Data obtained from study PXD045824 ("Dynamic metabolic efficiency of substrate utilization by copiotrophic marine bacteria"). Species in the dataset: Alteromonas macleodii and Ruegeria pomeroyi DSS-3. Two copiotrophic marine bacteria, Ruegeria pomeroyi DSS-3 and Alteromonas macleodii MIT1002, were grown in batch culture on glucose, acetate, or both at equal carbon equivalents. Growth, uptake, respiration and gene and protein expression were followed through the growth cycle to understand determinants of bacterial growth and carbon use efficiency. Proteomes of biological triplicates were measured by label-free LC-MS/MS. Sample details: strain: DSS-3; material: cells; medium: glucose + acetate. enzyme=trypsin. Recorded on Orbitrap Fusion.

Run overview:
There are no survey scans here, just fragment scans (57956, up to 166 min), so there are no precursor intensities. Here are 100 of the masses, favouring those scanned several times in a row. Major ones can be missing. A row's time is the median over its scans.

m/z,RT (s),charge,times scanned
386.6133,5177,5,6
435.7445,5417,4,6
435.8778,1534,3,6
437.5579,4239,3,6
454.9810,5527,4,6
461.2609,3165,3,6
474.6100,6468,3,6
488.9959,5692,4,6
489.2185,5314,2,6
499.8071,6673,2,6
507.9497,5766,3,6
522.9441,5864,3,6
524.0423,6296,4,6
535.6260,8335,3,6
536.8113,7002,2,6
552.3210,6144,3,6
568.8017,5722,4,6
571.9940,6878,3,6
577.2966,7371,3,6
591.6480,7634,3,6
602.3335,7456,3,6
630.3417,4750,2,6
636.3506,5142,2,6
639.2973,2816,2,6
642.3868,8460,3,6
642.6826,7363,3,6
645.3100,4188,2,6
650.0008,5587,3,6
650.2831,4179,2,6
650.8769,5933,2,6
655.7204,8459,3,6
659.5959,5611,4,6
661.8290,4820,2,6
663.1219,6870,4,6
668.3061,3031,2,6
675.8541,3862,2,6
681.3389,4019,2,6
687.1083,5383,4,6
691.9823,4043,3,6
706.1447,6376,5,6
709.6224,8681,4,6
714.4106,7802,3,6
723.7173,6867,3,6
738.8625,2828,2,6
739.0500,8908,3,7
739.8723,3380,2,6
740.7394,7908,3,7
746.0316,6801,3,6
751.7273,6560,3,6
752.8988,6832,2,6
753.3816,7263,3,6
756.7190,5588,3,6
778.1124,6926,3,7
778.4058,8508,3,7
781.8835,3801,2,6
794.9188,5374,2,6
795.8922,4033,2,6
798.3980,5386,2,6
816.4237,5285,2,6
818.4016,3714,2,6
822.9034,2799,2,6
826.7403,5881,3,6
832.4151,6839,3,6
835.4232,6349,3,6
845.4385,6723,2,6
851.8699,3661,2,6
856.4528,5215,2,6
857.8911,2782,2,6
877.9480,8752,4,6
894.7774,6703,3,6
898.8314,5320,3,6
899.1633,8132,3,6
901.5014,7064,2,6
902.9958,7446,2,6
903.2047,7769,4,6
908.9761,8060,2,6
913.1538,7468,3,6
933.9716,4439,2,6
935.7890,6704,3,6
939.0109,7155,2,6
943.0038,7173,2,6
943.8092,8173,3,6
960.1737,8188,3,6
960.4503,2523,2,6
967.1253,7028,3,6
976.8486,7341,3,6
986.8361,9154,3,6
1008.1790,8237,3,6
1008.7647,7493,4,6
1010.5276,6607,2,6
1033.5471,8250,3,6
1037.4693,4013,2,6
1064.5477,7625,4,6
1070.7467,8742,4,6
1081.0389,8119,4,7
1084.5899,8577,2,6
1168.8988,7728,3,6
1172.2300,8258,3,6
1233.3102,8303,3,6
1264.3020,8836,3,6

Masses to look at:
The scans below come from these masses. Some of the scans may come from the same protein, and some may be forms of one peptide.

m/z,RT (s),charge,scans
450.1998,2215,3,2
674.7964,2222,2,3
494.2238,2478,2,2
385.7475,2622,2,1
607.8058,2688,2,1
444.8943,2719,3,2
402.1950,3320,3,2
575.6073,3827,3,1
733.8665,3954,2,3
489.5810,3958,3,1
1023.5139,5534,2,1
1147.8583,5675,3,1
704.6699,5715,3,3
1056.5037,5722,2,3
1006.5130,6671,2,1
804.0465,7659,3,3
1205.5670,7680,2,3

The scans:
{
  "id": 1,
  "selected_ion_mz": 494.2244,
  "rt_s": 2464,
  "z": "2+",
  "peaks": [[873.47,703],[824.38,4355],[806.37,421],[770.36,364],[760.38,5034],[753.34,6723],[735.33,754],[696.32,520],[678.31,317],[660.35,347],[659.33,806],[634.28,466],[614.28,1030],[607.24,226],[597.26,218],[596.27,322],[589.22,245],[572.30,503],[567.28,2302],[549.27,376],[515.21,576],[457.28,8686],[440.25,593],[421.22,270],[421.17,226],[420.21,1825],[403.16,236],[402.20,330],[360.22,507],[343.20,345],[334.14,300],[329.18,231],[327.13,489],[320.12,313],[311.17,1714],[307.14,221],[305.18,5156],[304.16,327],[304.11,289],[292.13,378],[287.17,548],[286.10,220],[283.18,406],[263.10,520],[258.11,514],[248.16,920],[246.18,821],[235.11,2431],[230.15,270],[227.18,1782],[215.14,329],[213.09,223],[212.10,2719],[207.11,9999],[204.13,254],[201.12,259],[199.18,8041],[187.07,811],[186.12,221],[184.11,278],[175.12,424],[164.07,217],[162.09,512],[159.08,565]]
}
Fragment ions: int(GT) 159.08, int(GE) 187.07, a2+ 207.11, y2-H2O+ 230.15, b2+ 235.11, y2+ 248.16, int(AGE) 258.11, int(FD) 263.10, y3-H2O+ 287.17, b3+ 292.13, y3+ 305.18, int(FDG) 320.12, int(GEF) 334.14, y4-H2O+ 402.20, b4-H2O+ 403.16, y4+ 420.21, b4+ 421.17, y5-H2O+ 549.27, y5+ 567.28, y6-H2O+ 678.31, y6+ 696.32, y7-H2O+ 735.33, y7+ 753.34, y8-H2O+ 806.37, y8+ 824.38
ID: YAGEFDGTK
Estimated probability: 0.99
Not ruled out: none in contention
From: Porin domain-containing protein (SPO2290, Q5LR41)
Probable second peptide in the scan: IITSDPNVK (2+, m/z 493.78): b2+ 227.18, y2+ 246.18, y3+ 360.22, y4+ 457.28, y5+ 572.30, y6+ 659.33, y7+ 760.38, y8+ 873.47

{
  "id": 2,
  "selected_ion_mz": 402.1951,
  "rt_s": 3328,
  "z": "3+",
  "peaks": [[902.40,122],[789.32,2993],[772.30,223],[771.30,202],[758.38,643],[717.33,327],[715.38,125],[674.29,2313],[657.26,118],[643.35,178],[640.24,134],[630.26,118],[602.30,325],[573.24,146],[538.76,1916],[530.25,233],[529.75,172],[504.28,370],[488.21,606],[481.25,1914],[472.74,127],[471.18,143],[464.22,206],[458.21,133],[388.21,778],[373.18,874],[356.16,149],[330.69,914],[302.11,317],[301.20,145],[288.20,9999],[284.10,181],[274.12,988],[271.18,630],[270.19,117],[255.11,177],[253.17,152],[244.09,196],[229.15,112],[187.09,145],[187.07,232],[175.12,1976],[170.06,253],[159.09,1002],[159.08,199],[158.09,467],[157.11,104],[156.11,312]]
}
Fragment ions: y1-H2O+ 157.11, y1-NH3+ 158.09, int(AD-CO) 159.08, imm(W) 159.09, y1+ 175.12, int(AD) 187.07, b3+ 244.09, y2-H2O+ 270.19, y2-NH3+ 271.18, int(DW-CO) 274.12, y2+ 288.20, int(DW) 302.11, y5++ 330.69, int(DRT) 373.18, y6++ 388.21, int(WDR) 458.21, y7-NH3++ 472.74, y7++ 481.25, int(DRTD) 488.21, y4+ 504.28, y8-H2O++ 529.75, y8-NH3++ 530.25, y8++ 538.76, int(DWDR) 573.24, y5-NH3+ 643.35, y6-NH3+ 758.38
ID: GADWDRTDLR
Estimated probability: 0.99
Not ruled out: none in contention
From: Porin domain-containing protein (SPO2290, Q5LR41)

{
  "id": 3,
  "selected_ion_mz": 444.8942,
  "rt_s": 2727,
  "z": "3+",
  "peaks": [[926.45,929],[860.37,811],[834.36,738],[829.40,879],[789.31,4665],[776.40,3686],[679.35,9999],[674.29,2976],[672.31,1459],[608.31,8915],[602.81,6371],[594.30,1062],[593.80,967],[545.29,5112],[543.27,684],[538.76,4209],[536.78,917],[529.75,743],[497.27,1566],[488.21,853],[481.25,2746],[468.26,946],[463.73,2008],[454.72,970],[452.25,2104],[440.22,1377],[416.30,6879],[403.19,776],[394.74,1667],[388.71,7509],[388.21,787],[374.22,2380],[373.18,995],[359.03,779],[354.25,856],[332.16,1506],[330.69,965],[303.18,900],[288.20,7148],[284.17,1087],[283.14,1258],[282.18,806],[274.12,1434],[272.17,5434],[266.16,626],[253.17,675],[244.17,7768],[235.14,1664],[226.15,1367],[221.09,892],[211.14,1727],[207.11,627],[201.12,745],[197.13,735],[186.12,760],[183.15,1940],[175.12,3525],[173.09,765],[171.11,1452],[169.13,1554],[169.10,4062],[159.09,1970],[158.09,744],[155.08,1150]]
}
Against scan 2, this peptide measures about 128.10 Da heavier. Shifted by that mass, divided by the ion's charge: scan 2's y2+ to 416.30 (y3+ here), y5++ to 394.74 (y6++ here), y6++ to 452.25 (y7++ here), y7++ to 545.29 (y8++ here), y8++ to 602.81 (y9++ here).
Fragment ions: imm(W) 159.09, y6++ 394.74, y3+ 416.30, y7++ 452.25, y8-NH3++ 536.78, y8++ 545.29, y9-H2O++ 593.80, y9-NH3++ 594.30, y9++ 602.81
ID: GADWDRTDLRK
Estimated probability: 0.99
Not ruled out: none in contention
From: Porin domain-containing protein (SPO2290, Q5LR41)

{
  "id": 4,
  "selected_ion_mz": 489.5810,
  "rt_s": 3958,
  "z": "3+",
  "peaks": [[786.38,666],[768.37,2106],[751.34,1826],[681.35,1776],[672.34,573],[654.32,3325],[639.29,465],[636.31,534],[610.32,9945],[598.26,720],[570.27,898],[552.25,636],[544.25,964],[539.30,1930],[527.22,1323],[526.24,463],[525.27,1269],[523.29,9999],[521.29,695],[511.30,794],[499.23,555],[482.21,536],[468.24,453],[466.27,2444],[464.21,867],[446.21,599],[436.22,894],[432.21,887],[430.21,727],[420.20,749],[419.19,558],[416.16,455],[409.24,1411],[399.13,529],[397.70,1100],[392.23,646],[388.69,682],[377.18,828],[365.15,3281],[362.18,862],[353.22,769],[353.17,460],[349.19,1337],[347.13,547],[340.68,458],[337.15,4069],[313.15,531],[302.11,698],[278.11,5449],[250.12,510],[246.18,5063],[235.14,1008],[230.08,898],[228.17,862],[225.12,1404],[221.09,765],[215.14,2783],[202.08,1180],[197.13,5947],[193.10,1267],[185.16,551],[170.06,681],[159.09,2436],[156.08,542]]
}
Fragment ions: imm(W) 159.09, int(GY-CO) 193.10, int(SGG) 202.08, a2+ 215.14, int(GY) 221.09, b2-H2O+ 225.12, y2-H2O+ 228.17, int(DN) 230.08, y2+ 246.18, int(GGY) 278.11, int(WD) 302.11, b3-H2O+ 353.22, int(SGGY) 365.15, int(GGYV) 377.18, y3+ 409.24, int(WDN) 416.16, b7-H2O++ 420.20, int(KWD) 430.21, b8-NH3++ 464.21, y4+ 466.27, y5+ 523.29, b4-H2O+ 539.30, int(KWDN) 544.25, y6+ 610.32, b5-H2O+ 654.32, b5+ 672.34, y7+ 681.35, b6-H2O+ 768.37, b6+ 786.38
ID: ELKWDNASGGYVK
Estimated probability: 0.99
Not ruled out: none in contention
From: Porin domain-containing protein (SPO2290, Q5LR41)

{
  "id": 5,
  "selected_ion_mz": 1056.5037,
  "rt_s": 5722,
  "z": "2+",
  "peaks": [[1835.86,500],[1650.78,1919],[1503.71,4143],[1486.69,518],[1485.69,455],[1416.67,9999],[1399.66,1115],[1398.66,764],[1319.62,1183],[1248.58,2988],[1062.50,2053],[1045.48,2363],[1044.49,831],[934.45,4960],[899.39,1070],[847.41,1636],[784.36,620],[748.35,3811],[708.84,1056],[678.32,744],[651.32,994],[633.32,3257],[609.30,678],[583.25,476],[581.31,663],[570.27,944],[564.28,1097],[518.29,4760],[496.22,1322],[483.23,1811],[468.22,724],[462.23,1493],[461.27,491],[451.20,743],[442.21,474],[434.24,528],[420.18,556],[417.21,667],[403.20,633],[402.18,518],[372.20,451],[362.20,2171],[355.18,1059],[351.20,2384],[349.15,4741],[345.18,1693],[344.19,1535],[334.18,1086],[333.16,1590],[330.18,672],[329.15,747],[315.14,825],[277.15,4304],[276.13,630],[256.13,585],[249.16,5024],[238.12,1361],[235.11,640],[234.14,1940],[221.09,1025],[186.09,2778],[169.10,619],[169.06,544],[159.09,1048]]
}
Fragment ions: imm(W) 159.09, int(PA) 169.10, int(GQ) 186.09, int(YG) 221.09, y2+ 234.14, int(FS) 235.11, int(SPA-H2O) 238.12, a2+ 249.16, int(SPA) 256.13, int(QF) 276.13, b2+ 277.15, int(WQ) 315.14, int(GQF) 333.16, b3+ 334.18, y3-H2O+ 344.19, y3-NH3+ 345.18, int(YGQ) 349.15, int(PAW) 355.18, y3+ 362.20, int(WQS) 402.18, int(FSPA) 403.20, a4+ 434.24, int(SPAW) 442.21, y4+ 461.27, b4+ 462.23, int(PAWQ) 483.23, int(YGQF) 496.22, y5+ 518.29, int(PAWQS) 570.27, a5+ 581.31, b5+ 609.30, y6+ 633.32, b6-H2O+ 678.32, y13++ 708.84, y7+ 748.35, y8+ 847.41, y9+ 934.45, y10-H2O+ 1044.49, y10-NH3+ 1045.48, y10+ 1062.50, y11+ 1248.58, y12+ 1319.62, y13-H2O+ 1398.66, y13-NH3+ 1399.66, y13+ 1416.67, y14-H2O+ 1485.69, y14-NH3+ 1486.69, y14+ 1503.71, y15+ 1650.78, y17+ 1835.86
ID: IYGQFSPAWQSVDDGVQSK
Estimated probability: 0.99
Not ruled out: none in contention
From: Porin domain-containing protein (SPO2290, Q5LR41)

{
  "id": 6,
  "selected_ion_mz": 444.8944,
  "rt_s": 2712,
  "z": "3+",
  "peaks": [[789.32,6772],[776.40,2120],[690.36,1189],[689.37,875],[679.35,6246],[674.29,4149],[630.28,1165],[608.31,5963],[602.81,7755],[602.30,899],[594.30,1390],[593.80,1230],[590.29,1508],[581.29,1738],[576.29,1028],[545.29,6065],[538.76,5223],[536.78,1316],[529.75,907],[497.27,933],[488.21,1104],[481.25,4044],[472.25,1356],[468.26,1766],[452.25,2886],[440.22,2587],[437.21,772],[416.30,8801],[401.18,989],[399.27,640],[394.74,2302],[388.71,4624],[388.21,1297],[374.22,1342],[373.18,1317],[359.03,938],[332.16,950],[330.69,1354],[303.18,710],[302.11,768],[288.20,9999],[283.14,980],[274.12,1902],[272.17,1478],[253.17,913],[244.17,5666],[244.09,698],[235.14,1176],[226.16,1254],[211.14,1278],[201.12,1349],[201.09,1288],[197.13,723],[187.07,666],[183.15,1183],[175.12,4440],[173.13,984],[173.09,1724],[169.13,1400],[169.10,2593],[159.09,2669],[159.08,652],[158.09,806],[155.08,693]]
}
Same precursor as scan 3 and at about the same time. Recurring here: scan 3's y3+, y6++, y7++, y8++ and y9++.
Fragment ions: imm(W) 159.09, b3+ 244.09, int(DRT) 373.18, y6++ 394.74, y3-NH3+ 399.27, y3+ 416.30, y7++ 452.25, int(DRTD) 488.21, y8-NH3++ 536.78, y8++ 545.29, y9-H2O++ 593.80, y9-NH3++ 594.30, y9++ 602.81
ID: GADWDRTDLRK
Estimated probability: 0.99
Not ruled out: none in contention
From: Porin domain-containing protein (SPO2290, Q5LR41)

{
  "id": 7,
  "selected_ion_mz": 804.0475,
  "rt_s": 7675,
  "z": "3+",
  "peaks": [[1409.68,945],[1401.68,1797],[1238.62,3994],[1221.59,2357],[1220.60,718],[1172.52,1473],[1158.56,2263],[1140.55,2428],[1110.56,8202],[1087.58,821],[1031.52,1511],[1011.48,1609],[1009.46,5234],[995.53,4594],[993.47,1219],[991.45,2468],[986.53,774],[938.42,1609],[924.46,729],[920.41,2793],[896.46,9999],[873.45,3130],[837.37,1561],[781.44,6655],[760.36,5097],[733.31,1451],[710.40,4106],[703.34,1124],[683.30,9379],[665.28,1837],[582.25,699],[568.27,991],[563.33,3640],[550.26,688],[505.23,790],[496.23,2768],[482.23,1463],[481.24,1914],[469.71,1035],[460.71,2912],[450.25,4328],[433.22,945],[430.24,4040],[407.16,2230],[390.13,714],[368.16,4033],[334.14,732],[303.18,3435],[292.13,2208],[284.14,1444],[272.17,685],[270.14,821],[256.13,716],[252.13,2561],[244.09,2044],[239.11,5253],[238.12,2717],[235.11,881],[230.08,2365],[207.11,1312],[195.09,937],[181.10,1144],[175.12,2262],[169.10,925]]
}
Fragment ions: y1+ 175.12, int(AY-CO) 207.11, int(AY) 235.11, int(PGT-H2O) 238.12, b2+ 239.11, int(QD) 244.09, int(PGT) 256.13, int(YQ) 292.13, y3+ 303.18, int(DAF) 334.14, b3+ 368.16, int(YQD) 407.16, y4-NH3+ 433.22, y4+ 450.25, b9-H2O++ 460.71, b9++ 469.71, b4+ 481.24, b10-H2O++ 496.23, b10++ 505.23, b5-H2O+ 550.26, y5+ 563.33, b5+ 568.27, b6-H2O+ 665.28, b6+ 683.30, y6+ 710.40, y7+ 781.44, b8+ 837.37, y8+ 896.46, b9-H2O+ 920.41, b9+ 938.42, b10-H2O+ 991.45, y9+ 995.53, b10+ 1009.46, y10+ 1110.56, b11+ 1172.52, y11-H2O+ 1220.60, y11-NH3+ 1221.59, y11+ 1238.62, y12+ 1401.68
ID: THELSDPGTAYQDVDAFLFGAR
Estimated probability: 0.99
Not ruled out: none in contention
From: Porin domain-containing protein (SPO2290, Q5LR41)

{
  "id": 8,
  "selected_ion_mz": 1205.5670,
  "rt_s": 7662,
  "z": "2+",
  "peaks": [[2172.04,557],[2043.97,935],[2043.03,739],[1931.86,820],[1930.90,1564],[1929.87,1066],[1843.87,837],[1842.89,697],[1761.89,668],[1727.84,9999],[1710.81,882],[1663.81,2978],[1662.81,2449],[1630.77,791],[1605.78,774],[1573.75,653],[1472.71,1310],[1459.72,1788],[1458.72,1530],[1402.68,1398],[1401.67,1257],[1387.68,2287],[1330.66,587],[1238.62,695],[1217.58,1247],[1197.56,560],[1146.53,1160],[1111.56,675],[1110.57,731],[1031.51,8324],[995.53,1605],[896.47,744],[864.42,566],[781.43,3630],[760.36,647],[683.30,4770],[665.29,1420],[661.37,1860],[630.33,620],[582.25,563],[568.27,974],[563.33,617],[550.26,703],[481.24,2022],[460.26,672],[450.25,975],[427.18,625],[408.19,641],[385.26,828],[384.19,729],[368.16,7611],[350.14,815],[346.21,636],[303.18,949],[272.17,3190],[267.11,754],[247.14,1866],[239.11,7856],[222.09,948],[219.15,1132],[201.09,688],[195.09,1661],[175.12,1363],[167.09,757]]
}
Same neutral mass as scan 7, at another charge and at about the same time. Shared peaks include that scan's y4+, y5+, y7+, y8+, y9+, y10+, y11+ and y12+.
Fragment ions: y1+ 175.12, b2+ 239.11, int(HE) 267.11, y3+ 303.18, b3-H2O+ 350.14, b3+ 368.16, y4+ 450.25, b4+ 481.24, b5-H2O+ 550.26, y5+ 563.33, b5+ 568.27, b6-H2O+ 665.29, b6+ 683.30, y7+ 781.43, y16++ 864.42, y8+ 896.47, y9+ 995.53, y10+ 1110.57, y21-NH3++ 1146.53, y11+ 1238.62, y12+ 1401.67, y12+ 13C 1402.68, y13+ 1472.71, y14+ 1573.75, y15+ 1630.77, y16-NH3+ 1710.81, y16+ 1727.84, y17+ 1842.89, y18+ 1929.87, y20+ 2172.04
ID: THELSDPGTAYQDVDAFLFGAR
Estimated probability: 0.99
Not ruled out: none in contention
From: Porin domain-containing protein (SPO2290, Q5LR41)
Probable second peptide in the scan: FVVNSTVGFAGLADPASDFEIPR (2+, m/z 1205.11): b2+ 247.14, y2+ 272.17, b3+ 346.21, y3+ 385.26, b4+ 460.26, y5+ 661.37, y9+ 1031.51, y11+ 1217.58, y12+ 1330.66, y13+ 1387.68, y14+ 1458.72, y15+ 1605.78, y16+ 1662.81

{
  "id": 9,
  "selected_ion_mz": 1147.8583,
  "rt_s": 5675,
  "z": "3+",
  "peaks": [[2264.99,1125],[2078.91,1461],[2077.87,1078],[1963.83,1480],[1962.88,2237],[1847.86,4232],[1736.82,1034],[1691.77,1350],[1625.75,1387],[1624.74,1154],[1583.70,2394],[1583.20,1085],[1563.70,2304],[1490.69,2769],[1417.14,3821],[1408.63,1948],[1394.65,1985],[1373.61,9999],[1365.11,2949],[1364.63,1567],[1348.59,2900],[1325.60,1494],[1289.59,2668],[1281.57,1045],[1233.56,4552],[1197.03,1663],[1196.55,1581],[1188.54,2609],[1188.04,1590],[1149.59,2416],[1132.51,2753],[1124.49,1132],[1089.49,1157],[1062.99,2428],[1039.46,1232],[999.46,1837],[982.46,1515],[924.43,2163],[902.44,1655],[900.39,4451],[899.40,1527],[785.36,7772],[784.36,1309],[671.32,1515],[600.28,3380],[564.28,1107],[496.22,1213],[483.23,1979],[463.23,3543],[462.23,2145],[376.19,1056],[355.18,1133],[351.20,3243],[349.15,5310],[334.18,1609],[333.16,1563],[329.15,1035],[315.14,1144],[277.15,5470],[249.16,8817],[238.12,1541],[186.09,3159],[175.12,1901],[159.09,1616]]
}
Against scan 5, the neutral mass is about 1329.56 Da heavier. The peaks in common include that scan's b2+, b3+ and b4+. Moved by the same mass, divided by the ion's charge: scan 5's y2+ to 1563.70 (y14+ here), y3+ to 1691.77 (y15+ here), y5+ to 1847.86 (y17+ here), y6+ to 1962.88 (y18+ here), y13++ to 1373.61 (y25++ here).
Fragment ions: imm(W) 159.09, y1+ 175.12, int(GQ) 186.09, a2+ 249.16, b2+ 277.15, int(WQ) 315.14, int(VDN) 329.15, int(GQF) 333.16, b3+ 334.18, int(YGQ) 349.15, int(PAW) 355.18, y3+ 376.19, b4+ 462.23, y4+ 463.23, int(PAWQ) 483.23, int(YGQF) 496.22, y5+ 600.28, y6+ 671.32, y7+ 785.36, y8+ 900.39, y17++ 924.43, y9+ 999.46, y19++ 1039.46, y21++ 1132.51, y22-NH3++ 1188.04, y22-NH3++ 13C 1188.54, y22++ 1196.55, y11+ 1233.56, y23++ 1289.59, y12+ 1348.59, y25-H2O++ 1364.63, y25-NH3++ 1365.11, y25++ 1373.61, y26-NH3++ 1408.63, y26++ 1417.14, y27++ 1490.69, y14+ 1563.70, y29++ 1583.20, y29++ 13C 1583.70, y15+ 1691.77, y17+ 1847.86, y18+ 1962.88
ID: IYGQFSPAWQSVDDGVQSKDSFVDNAHSNSR
Estimated probability: 0.99
Not ruled out: none in contention
From: Porin domain-containing protein (SPO2290, Q5LR41)

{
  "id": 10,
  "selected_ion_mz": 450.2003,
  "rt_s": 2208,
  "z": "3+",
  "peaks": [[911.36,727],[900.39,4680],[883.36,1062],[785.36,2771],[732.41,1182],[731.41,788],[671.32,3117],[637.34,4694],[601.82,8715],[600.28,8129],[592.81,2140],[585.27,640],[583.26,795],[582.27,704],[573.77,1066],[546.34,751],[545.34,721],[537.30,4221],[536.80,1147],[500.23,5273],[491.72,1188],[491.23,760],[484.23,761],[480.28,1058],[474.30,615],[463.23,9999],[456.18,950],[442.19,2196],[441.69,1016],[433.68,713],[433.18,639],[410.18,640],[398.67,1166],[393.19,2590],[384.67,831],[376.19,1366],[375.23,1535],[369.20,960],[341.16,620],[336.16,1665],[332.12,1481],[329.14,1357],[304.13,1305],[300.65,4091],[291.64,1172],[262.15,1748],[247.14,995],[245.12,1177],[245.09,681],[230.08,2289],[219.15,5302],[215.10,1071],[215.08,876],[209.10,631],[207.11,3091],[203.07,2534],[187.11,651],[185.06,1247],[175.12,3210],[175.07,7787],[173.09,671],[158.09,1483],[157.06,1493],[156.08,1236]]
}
Compared with scan 9, this peptide measures about 2092.97 Da lighter. Recurring here: that scan's y1+, y3+, y4+, y5+, y6+, y7+ and y8+.
Fragment ions: y1-NH3+ 158.09, a2+ 175.07, y1+ 175.12, b2-H2O+ 185.06, int(VD-CO) 187.11, b2+ 203.07, int(AH) 209.10, int(VD) 215.10, int(FV-CO) 219.15, int(DN) 230.08, y2-NH3+ 245.12, int(FV) 247.14, y2+ 262.15, y5-H2O++ 291.64, y5++ 300.65, int(VDN) 329.14, b3-H2O+ 332.12, y6++ 336.16, y3+ 376.19, y7-NH3++ 384.67, y7++ 393.19, int(NAHS) 410.18, y8-H2O++ 441.69, y8-NH3++ 442.19, y4+ 463.23, y9-H2O++ 491.23, y9-NH3++ 491.72, y9++ 500.23, y10++ 573.77, y5-H2O+ 582.27, y5-NH3+ 583.26, y5+ 600.28, y6+ 671.32, y7+ 785.36, y8-NH3+ 883.36, y8+ 900.39
ID: DSFVDNAHSNSR
Estimated probability: 0.99
Not ruled out: none in contention
From: Porin domain-containing protein (SPO2290, Q5LR41)

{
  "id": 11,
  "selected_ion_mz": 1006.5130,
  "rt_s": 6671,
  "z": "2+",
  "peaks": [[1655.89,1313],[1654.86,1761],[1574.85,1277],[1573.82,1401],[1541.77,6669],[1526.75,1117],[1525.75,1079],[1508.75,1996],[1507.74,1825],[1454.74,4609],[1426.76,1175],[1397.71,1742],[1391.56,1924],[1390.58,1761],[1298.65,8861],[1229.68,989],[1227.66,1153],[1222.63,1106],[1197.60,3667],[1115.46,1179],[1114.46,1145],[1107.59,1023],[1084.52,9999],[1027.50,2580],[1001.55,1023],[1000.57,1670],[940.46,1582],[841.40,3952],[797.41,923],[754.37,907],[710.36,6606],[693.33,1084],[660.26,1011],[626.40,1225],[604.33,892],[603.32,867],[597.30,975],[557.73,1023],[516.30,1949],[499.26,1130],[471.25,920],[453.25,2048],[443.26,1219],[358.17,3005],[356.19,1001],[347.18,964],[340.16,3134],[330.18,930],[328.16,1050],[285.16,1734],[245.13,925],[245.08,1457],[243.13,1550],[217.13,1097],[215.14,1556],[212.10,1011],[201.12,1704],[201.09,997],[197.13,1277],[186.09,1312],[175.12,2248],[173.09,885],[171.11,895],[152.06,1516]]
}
Fragment ions: int(IG) 171.11, b2+ 173.09, y1+ 175.12, int(AGG) 186.09, int(TI-H2O) 197.13, int(LS) 201.12, b3-H2O+ 212.10, int(TI) 215.14, a5+ 330.18, b5-H2O+ 340.16, b5+ 358.17, a6+ 443.26, b6-H2O+ 453.25, b6+ 471.25, y5+ 499.26, b8-H2O+ 597.30, y7-NH3+ 693.33, y7+ 710.36, b10-H2O+ 797.41, y8+ 841.40, y9+ 940.46, y10+ 1027.50, y11+ 1084.52, y12+ 1197.60, y13+ 1298.65, y14+ 1397.71, y15+ 1454.74, y16+ 1541.77, y17+ 1654.86
ID: TAGGALSGVTIGSVMPNLD(-h2o)GGR
Estimated probability: 0.85
Not ruled out: another sequence or form (confidence 0.15)
From: Porin domain-containing protein (SPO2290, Q5LR41)

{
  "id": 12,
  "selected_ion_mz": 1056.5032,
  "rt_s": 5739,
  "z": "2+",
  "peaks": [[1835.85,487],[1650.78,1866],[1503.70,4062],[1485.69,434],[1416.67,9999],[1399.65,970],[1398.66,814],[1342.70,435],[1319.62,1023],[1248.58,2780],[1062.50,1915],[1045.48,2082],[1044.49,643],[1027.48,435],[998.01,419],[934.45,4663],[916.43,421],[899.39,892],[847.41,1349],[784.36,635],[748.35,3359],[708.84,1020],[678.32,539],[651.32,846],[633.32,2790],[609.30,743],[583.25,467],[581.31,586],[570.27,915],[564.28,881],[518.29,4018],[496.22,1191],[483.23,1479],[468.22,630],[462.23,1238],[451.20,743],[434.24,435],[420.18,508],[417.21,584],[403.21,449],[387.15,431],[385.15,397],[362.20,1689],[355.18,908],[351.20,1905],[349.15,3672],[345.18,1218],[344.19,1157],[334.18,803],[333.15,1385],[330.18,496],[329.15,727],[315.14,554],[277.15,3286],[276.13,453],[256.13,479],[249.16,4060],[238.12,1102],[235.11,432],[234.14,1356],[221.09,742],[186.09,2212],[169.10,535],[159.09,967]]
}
The same precursor as scan 5 and at about the same time. The peaks in common include that scan's y10+, y11+, y12+, y13+, y13++, y14+, y15+ and y17+.
Fragment ions: imm(W) 159.09, int(PA) 169.10, int(GQ) 186.09, int(YG) 221.09, y2+ 234.14, int(FS) 235.11, int(SPA-H2O) 238.12, a2+ 249.16, int(SPA) 256.13, int(QF) 276.13, b2+ 277.15, int(GQF) 333.15, b3+ 334.18, y3-H2O+ 344.19, y3-NH3+ 345.18, int(YGQ) 349.15, int(PAW) 355.18, y3+ 362.20, int(VDDG) 387.15, a4+ 434.24, b4+ 462.23, int(PAWQ) 483.23, int(YGQF) 496.22, y5+ 518.29, int(PAWQS) 570.27, a5+ 581.31, b5+ 609.30, y6+ 633.32, b6-H2O+ 678.32, y13++ 708.84, y7+ 748.35, y8+ 847.41, y9-H2O+ 916.43, y9+ 934.45, y10-H2O+ 1044.49, y10-NH3+ 1045.48, y10+ 1062.50, y11+ 1248.58, y12+ 1319.62, y13-H2O+ 1398.66, y13-NH3+ 1399.65, y13+ 1416.67, y14-H2O+ 1485.69, y14+ 1503.70, y15+ 1650.78, y17+ 1835.85
ID: IYGQFSPAWQSVDDGVQSK
Estimated probability: 0.99
Not ruled out: none in contention
From: Porin domain-containing protein (SPO2290, Q5LR41)

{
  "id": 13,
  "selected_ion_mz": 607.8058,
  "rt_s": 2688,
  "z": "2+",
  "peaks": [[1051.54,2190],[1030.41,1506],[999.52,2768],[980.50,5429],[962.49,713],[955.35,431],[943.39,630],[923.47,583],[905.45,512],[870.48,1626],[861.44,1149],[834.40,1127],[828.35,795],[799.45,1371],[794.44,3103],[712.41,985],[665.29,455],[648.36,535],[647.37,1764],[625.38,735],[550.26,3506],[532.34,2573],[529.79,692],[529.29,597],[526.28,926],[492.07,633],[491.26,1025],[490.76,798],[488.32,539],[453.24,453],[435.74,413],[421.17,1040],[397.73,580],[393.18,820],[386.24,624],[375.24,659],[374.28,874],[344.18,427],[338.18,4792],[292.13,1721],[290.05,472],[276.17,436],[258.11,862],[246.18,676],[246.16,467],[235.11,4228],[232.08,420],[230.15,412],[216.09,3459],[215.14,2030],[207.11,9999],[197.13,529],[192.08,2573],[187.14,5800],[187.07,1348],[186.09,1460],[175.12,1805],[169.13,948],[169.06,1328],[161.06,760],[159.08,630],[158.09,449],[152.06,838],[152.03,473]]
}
Relative to scan 1, this peptide measures about 227.16 Da heavier. Shared peaks include that scan's b2+, b3+ and b4+. Moved by the same mass: scan 1's y3+ to 532.34 (y5+ here), y4+ to 647.37 (y6+ here), y5+ to 794.44 (y7+ here), y6+ to 923.47 (y8+ here), y7+ to 980.50 (y9+ here).
Fragment ions: a2+ 207.11, b2+ 235.11, y2+ 246.18, int(AGE) 258.11, b3+ 292.13, y3+ 374.28, int(GTKV) 386.24, a4+ 393.18, y7++ 397.73, b4+ 421.17, y8-H2O++ 453.24, y9++ 490.76, y10++ 526.28, y5+ 532.34, y6+ 647.37, y7+ 794.44, y8+ 923.47, y9-H2O+ 962.49, y9+ 980.50, y10+ 1051.54
ID: YAGEFDGTKVK
Estimated probability: 0.99
Not ruled out: none in contention
From: Porin domain-containing protein (SPO2290, Q5LR41)
Probable second peptide in the scan: GQSDYDPDYR (2+, m/z 608.25): y1+ 175.12, b2+ 186.09, y2+ 338.18, y4+ 550.26, y5+ 665.29, y6+ 828.35, y8+ 1030.41

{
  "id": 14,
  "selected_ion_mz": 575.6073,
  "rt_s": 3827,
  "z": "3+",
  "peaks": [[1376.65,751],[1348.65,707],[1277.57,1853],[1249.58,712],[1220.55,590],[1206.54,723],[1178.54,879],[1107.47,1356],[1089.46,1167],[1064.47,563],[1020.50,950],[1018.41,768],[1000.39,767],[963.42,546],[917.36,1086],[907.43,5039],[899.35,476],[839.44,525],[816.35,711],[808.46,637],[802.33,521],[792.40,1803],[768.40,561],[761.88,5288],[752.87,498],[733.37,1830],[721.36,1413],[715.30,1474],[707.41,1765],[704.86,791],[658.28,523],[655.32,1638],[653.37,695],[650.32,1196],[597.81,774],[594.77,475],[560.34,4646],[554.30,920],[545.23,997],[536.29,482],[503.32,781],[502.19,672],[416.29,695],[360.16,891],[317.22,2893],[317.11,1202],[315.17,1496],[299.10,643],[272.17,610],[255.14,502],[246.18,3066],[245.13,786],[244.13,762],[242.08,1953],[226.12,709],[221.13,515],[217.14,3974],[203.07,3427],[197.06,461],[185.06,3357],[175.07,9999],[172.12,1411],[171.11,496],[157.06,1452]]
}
Fragment ions: int(VA) 171.11, a2+ 175.07, b2-H2O+ 185.06, b2+ 203.07, int(GSV-H2O) 226.12, b3-H2O+ 242.08, int(GSV) 244.13, y2+ 246.18, b4-H2O+ 299.10, int(GSVA) 315.17, b4+ 317.11, y3+ 317.22, y4+ 416.29, int(DRDD) 502.19, y5+ 503.32, y6+ 560.34, y11++ 597.81, y12++ 655.32, y13++ 704.86, y7+ 707.41, y14++ 733.37, y15-H2O++ 752.87, y15++ 761.88, b8+ 802.33, y8+ 808.46, b9-H2O+ 899.35, b9+ 917.36, b10-H2O+ 1000.39, b10+ 1018.41, y10-H2O+ 1020.50
ID: DSGGVDRDDTFGSVAVK
Estimated probability: 0.99
Not ruled out: none in contention
From: Porin domain-containing protein (SPO2290, Q5LR41)
Probable second peptide in the scan: AGLAADVPNPAR (2+, m/z 576.31): y5+ 554.30, y6+ 653.37, y7+ 768.40, y8+ 839.44

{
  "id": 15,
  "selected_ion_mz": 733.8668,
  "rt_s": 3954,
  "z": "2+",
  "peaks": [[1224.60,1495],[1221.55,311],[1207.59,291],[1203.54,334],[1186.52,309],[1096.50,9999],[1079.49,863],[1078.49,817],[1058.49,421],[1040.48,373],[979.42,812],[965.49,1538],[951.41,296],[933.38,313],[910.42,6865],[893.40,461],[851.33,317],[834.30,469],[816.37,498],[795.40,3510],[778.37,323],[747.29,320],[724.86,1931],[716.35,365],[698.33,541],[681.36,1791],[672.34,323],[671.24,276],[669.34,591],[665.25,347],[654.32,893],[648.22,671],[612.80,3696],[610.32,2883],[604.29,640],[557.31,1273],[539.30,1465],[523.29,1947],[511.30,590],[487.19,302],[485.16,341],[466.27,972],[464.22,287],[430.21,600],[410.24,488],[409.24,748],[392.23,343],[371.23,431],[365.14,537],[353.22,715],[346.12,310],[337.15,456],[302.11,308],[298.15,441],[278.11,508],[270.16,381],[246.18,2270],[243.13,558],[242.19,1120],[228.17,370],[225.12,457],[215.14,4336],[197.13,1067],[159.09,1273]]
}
The same neutral mass as scan 4, in a different charge state and at about the same time. Shared peaks include that scan's b5+, y2+, y3+, y4+, y5+, y6+ and y7+.
Fragment ions: imm(W) 159.09, a2+ 215.14, b2-H2O+ 225.12, y2-H2O+ 228.17, int(LK) 242.19, b2+ 243.13, y2+ 246.18, int(GGY) 278.11, int(WD) 302.11, b3-H2O+ 353.22, int(SGGY) 365.14, b3+ 371.23, y3+ 409.24, int(KWD) 430.21, b8-NH3++ 464.22, y4+ 466.27, int(WDNA) 487.19, y5+ 523.29, b4-H2O+ 539.30, b4+ 557.31, y11-NH3++ 604.29, y6+ 610.32, y11++ 612.80, b5-H2O+ 654.32, y12++ 669.34, b5+ 672.34, y7+ 681.36, p-H2O++ 724.86, y8-NH3+ 778.37, y8+ 795.40, y9-NH3+ 893.40, y9+ 910.42, b10-H2O+ 1040.48, b10+ 1058.49, y10-H2O+ 1078.49, y10-NH3+ 1079.49, y10+ 1096.50, b11-H2O+ 1203.54, b11+ 1221.55, y11+ 1224.60
ID: ELKWDNASGGYVK
Estimated probability: 0.99
Not ruled out: none in contention
From: Porin domain-containing protein (SPO2290, Q5LR41)

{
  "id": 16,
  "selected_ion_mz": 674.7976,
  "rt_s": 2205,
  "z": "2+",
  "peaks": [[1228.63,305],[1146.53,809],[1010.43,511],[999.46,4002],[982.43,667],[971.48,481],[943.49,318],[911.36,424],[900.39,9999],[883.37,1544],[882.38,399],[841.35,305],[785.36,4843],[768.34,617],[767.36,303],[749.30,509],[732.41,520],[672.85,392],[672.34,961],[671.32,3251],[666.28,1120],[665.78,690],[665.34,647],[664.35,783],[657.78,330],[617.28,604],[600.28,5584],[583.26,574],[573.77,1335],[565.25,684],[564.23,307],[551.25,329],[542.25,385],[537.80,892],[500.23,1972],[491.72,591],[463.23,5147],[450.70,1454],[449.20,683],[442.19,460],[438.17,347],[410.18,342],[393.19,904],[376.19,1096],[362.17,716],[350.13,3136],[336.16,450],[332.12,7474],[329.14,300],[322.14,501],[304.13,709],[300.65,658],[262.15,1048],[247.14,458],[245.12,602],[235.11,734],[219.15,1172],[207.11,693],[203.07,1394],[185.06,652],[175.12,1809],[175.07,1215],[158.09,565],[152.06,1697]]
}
Same neutral mass as scan 10, in a different charge state and at about the same time. Recurring here: scan 10's y5+, y6+, y6++, y7+, y7++, y8+, y9++ and y10++.
Fragment ions: y1-NH3+ 158.09, a2+ 175.07, y1+ 175.12, b2-H2O+ 185.06, b2+ 203.07, int(SF-CO) 207.11, int(FV-CO) 219.15, int(SF) 235.11, y2-NH3+ 245.12, int(FV) 247.14, y2+ 262.15, a3+ 322.14, int(VDN) 329.14, b3-H2O+ 332.12, y6++ 336.16, b3+ 350.13, int(FVD) 362.17, y3+ 376.19, y7++ 393.19, int(NAHS) 410.18, int(DNAH) 438.17, y8-NH3++ 442.19, b4+ 449.20, y8++ 450.70, y4+ 463.23, y9-NH3++ 491.72, y9++ 500.23, b5+ 564.23, y10-NH3++ 565.25, y10++ 573.77, y5-NH3+ 583.26, y5+ 600.28, y11++ 617.28, p-NH3++ 666.28, y6+ 671.32, b7+ 749.30, y7-H2O+ 767.36, y7-NH3+ 768.34, y7+ 785.36, y8-H2O+ 882.38, y8-NH3+ 883.37, y8+ 900.39, y9-NH3+ 982.43, y9+ 999.46, y10+ 1146.53
ID: DSFVDNAHSNSR
Estimated probability: 0.99
Not ruled out: none in contention
From: Porin domain-containing protein (SPO2290, Q5LR41)

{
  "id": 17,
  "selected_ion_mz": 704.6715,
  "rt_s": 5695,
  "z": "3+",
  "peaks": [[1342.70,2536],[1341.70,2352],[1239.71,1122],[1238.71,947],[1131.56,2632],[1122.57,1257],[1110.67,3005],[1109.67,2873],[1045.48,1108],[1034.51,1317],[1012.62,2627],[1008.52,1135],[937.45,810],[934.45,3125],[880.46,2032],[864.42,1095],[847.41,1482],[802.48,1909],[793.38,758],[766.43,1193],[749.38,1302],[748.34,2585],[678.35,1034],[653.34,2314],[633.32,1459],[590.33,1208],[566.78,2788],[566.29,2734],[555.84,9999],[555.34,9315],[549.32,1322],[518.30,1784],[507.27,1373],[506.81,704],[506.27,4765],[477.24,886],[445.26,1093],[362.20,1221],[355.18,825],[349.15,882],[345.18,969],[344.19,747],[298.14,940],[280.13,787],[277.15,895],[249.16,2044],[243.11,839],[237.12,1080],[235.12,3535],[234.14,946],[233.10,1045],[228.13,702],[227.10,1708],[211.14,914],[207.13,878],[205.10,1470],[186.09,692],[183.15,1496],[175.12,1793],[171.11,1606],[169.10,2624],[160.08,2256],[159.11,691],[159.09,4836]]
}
Same neutral mass as scan 5, in a different charge state and at about the same time. Recurring here: scan 5's b2+, y2+, y3+, y6+, y7+, y8+ and y9+.
Fragment ions: imm(W) 159.09, y2+ 234.14, a2+ 249.16, b2+ 277.15, y3-H2O+ 344.19, y3-NH3+ 345.18, int(YGQ) 349.15, int(PAW) 355.18, y3+ 362.20, y6+ 633.32, y7+ 748.34, b7+ 793.38, y8+ 847.41, b8+ 864.42, y9+ 934.45, y10-NH3+ 1045.48
ID: IYGQFSPAWQSVDDGVQSK
Estimated probability: 0.99
Not ruled out: none in contention
From: Porin domain-containing protein (SPO2290, Q5LR41)
Probable second peptide in the scan: VALNQNLFPAYR (2+, m/z 703.38): b2+ 171.11, y1+ 175.12, y4+ 506.27, y5+ 653.34, y6+ 766.43, y7+ 880.46, y8+ 1008.52, y9+ 1122.57

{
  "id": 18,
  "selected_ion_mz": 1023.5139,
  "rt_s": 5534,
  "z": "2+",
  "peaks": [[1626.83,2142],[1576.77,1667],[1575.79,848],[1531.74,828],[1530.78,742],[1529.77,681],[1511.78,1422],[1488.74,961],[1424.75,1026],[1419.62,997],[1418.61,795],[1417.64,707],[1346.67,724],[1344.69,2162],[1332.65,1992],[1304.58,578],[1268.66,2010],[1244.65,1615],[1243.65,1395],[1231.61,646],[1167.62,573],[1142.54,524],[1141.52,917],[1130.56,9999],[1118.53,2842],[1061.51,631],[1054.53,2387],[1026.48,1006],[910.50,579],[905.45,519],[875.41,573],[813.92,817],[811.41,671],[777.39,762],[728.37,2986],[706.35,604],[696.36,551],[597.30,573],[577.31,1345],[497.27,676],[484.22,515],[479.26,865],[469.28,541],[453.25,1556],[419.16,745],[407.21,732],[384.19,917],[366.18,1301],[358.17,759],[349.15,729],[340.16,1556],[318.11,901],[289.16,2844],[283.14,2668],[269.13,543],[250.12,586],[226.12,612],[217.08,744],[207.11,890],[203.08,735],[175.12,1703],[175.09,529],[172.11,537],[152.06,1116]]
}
Against scan 11, the neutral mass is about 34.00 Da heavier. The peaks in common include that scan's b5+ and y1+. Moved by the same mass: scan 11's y8+ to 875.41, y10+ to 1061.51, y11+ to 1118.53, y12+ to 1231.61, y13+ to 1332.65.
Fragment ions: y1+ 175.12, b4-H2O+ 269.13, y3+ 289.16, b5-H2O+ 340.16, b5+ 358.17, b6-H2O+ 453.25, b8-H2O+ 597.30, b9-H2O+ 696.36, y7+ 728.37, y8+ 875.41, b11-H2O+ 910.50, y11-CH4SO+ 1054.53, y10+ 1061.51, y11+ 1118.53, y12-CH4SO+ 1167.62, y12+ 1231.61, y13-CH4SO+ 1268.66, y13+ 1332.65, y15-CH4SO+ 1424.75, y15+ 1488.74, y16-CH4SO+ 1511.78, b17+ 1529.77, b17+ 13C 1530.78, y16+ 1575.79
ID: TAGGALSGVTIGSVM(ox)PNLDGGR
Estimated probability: 0.99
Not ruled out: none in contention
From: Porin domain-containing protein (SPO2290, Q5LR41)
Probable second peptide in the scan: MADTPGQTLPQQAEGLMTR (2+, m/z 1022.99): b2+ 203.08, b3+ 318.11, y3+ 407.21, b4+ 419.16, y5+ 577.31, y6+ 706.35, y7+ 777.39, y8+ 905.45, y10+ 1130.56, y11+ 1243.65, y12+ 1344.69, y15+ 1626.83

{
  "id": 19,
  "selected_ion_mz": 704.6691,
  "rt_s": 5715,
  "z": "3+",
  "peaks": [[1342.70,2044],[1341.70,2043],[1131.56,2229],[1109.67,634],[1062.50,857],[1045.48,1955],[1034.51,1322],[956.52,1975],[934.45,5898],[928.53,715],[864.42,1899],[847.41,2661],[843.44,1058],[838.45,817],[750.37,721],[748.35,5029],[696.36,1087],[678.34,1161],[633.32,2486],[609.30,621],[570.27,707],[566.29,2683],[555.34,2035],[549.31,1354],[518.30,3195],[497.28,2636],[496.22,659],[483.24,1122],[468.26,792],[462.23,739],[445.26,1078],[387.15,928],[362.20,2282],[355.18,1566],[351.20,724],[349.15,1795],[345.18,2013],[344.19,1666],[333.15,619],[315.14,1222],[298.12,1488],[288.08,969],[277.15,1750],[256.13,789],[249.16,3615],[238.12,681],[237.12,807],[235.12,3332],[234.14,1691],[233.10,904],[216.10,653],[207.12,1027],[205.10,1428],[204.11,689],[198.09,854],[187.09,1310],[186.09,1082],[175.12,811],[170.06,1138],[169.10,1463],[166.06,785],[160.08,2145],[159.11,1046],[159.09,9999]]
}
The same neutral mass as scan 12, at another charge and at about the same time. The peaks in common include scan 12's y2+, y3+, y5+, y6+, y7+, y8+, y9+ and y10+.
Fragment ions: imm(W) 159.09, int(PA) 169.10, int(GQ) 186.09, int(QS-H2O) 198.09, int(QS) 216.10, y2+ 234.14, int(SPA-H2O) 238.12, a2+ 249.16, int(SPA) 256.13, b2+ 277.15, int(DDG) 288.08, int(WQ) 315.14, int(GQF) 333.15, y3-H2O+ 344.19, y3-NH3+ 345.18, int(YGQ) 349.15, int(PAW) 355.18, y3+ 362.20, int(VDDG) 387.15, b4+ 462.23, int(PAWQ) 483.24, int(YGQF) 496.22, y5+ 518.30, int(PAWQS) 570.27, b5+ 609.30, y6+ 633.32, y7+ 748.35, y8+ 847.41, b8+ 864.42, y9+ 934.45, y10-NH3+ 1045.48, y10+ 1062.50
ID: IYGQFSPAWQSVDDGVQSK
Estimated probability: 0.99
Not ruled out: none in contention
From: Porin domain-containing protein (SPO2290, Q5LR41)
Probable second peptide in the scan: MTTSIPHPLPPGMAEGFVAR (3+, m/z 703.69): y1+ 175.12, b2+ 233.10, y5+ 549.31, y10+ 1034.51, y11+ 1131.56, y13+ 1341.70

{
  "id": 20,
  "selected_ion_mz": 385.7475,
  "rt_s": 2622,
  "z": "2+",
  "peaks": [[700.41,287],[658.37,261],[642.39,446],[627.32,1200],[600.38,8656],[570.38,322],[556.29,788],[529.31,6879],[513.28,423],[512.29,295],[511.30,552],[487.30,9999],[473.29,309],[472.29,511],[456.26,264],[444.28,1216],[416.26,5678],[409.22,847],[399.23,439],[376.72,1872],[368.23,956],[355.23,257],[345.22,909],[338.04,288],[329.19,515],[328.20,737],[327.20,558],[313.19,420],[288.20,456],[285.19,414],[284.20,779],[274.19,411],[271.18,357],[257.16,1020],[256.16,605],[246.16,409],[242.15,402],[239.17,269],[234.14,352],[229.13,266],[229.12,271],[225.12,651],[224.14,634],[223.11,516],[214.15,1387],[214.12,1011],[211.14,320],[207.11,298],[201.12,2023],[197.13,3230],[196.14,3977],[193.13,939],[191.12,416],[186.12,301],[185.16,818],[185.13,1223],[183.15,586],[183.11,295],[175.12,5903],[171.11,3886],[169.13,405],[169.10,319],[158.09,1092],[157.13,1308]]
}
Fragment ions: int(IA-CO) 157.13, y1-NH3+ 158.09, b2+ 171.11, y1+ 175.12, int(IA) 185.13, int(AAA) 214.12, int(AAV) 242.15, int(IAA) 256.16, y2-NH3+ 257.16, y2+ 274.19, b3+ 284.20, int(AAAV) 313.19, int(IAAA) 327.20, y3-NH3+ 328.20, y3+ 345.22, b4+ 355.23, y4-NH3+ 399.23, y4+ 416.26, y5+ 487.30, y6+ 600.38
ID: AVIAAAVR
Estimated probability: 0.99
Not ruled out: none in contention
From: Uncharacterized protein (SPO1308, Q5LTV4)

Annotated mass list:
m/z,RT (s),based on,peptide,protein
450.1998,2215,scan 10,DSFVDNAHSNSR,Porin domain-containing protein (Q5LR41)
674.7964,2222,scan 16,DSFVDNAHSNSR,Porin domain-containing protein (Q5LR41)
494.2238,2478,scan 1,YAGEFDGTK,Porin domain-containing protein (Q5LR41)
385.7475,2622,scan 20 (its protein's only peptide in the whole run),AVIAAAVR,Uncharacterized protein (Q5LTV4) (rests on one peptide)
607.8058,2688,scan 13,YAGEFDGTKVK,Porin domain-containing protein (Q5LR41)
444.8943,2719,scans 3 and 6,GADWDRTDLRK,Porin domain-containing protein (Q5LR41)
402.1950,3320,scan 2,GADWDRTDLR,Porin domain-containing protein (Q5LR41)
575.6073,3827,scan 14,DSGGVDRDDTFGSVAVK,Porin domain-containing protein (Q5LR41)
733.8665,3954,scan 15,ELKWDNASGGYVK,Porin domain-containing protein (Q5LR41)
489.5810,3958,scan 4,ELKWDNASGGYVK,Porin domain-containing protein (Q5LR41)
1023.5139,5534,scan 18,TAGGALSGVTIGSVM(ox)PNLDGGR,Porin domain-containing protein (Q5LR41)
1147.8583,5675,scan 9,IYGQFSPAWQSVDDGVQSKDSFVDNAHSNSR,Porin domain-containing protein (Q5LR41)
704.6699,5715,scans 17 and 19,IYGQFSPAWQSVDDGVQSK,Porin domain-containing protein (Q5LR41)
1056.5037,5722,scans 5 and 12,IYGQFSPAWQSVDDGVQSK,Porin domain-containing protein (Q5LR41)
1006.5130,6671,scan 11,TAGGALSGVTIGSVMPNLD(-h2o)GGR,Porin domain-containing protein (Q5LR41)
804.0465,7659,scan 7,THELSDPGTAYQDVDAFLFGAR,Porin domain-containing protein (Q5LR41)
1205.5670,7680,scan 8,THELSDPGTAYQDVDAFLFGAR,Porin domain-containing protein (Q5LR41)

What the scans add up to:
- Scans 1, 2, 3, 4, 5, 6, 7, 8, 9, 10, 11, 12, 13, 14, 15, 16, 17, 18 and 19: 11 peptides of Porin domain-containing protein (SPO2290, Q5LR41). These scans cover residues 25-68, 106-116, 168-189, 229-239, 248-264 and 344-365 of its 368 residues.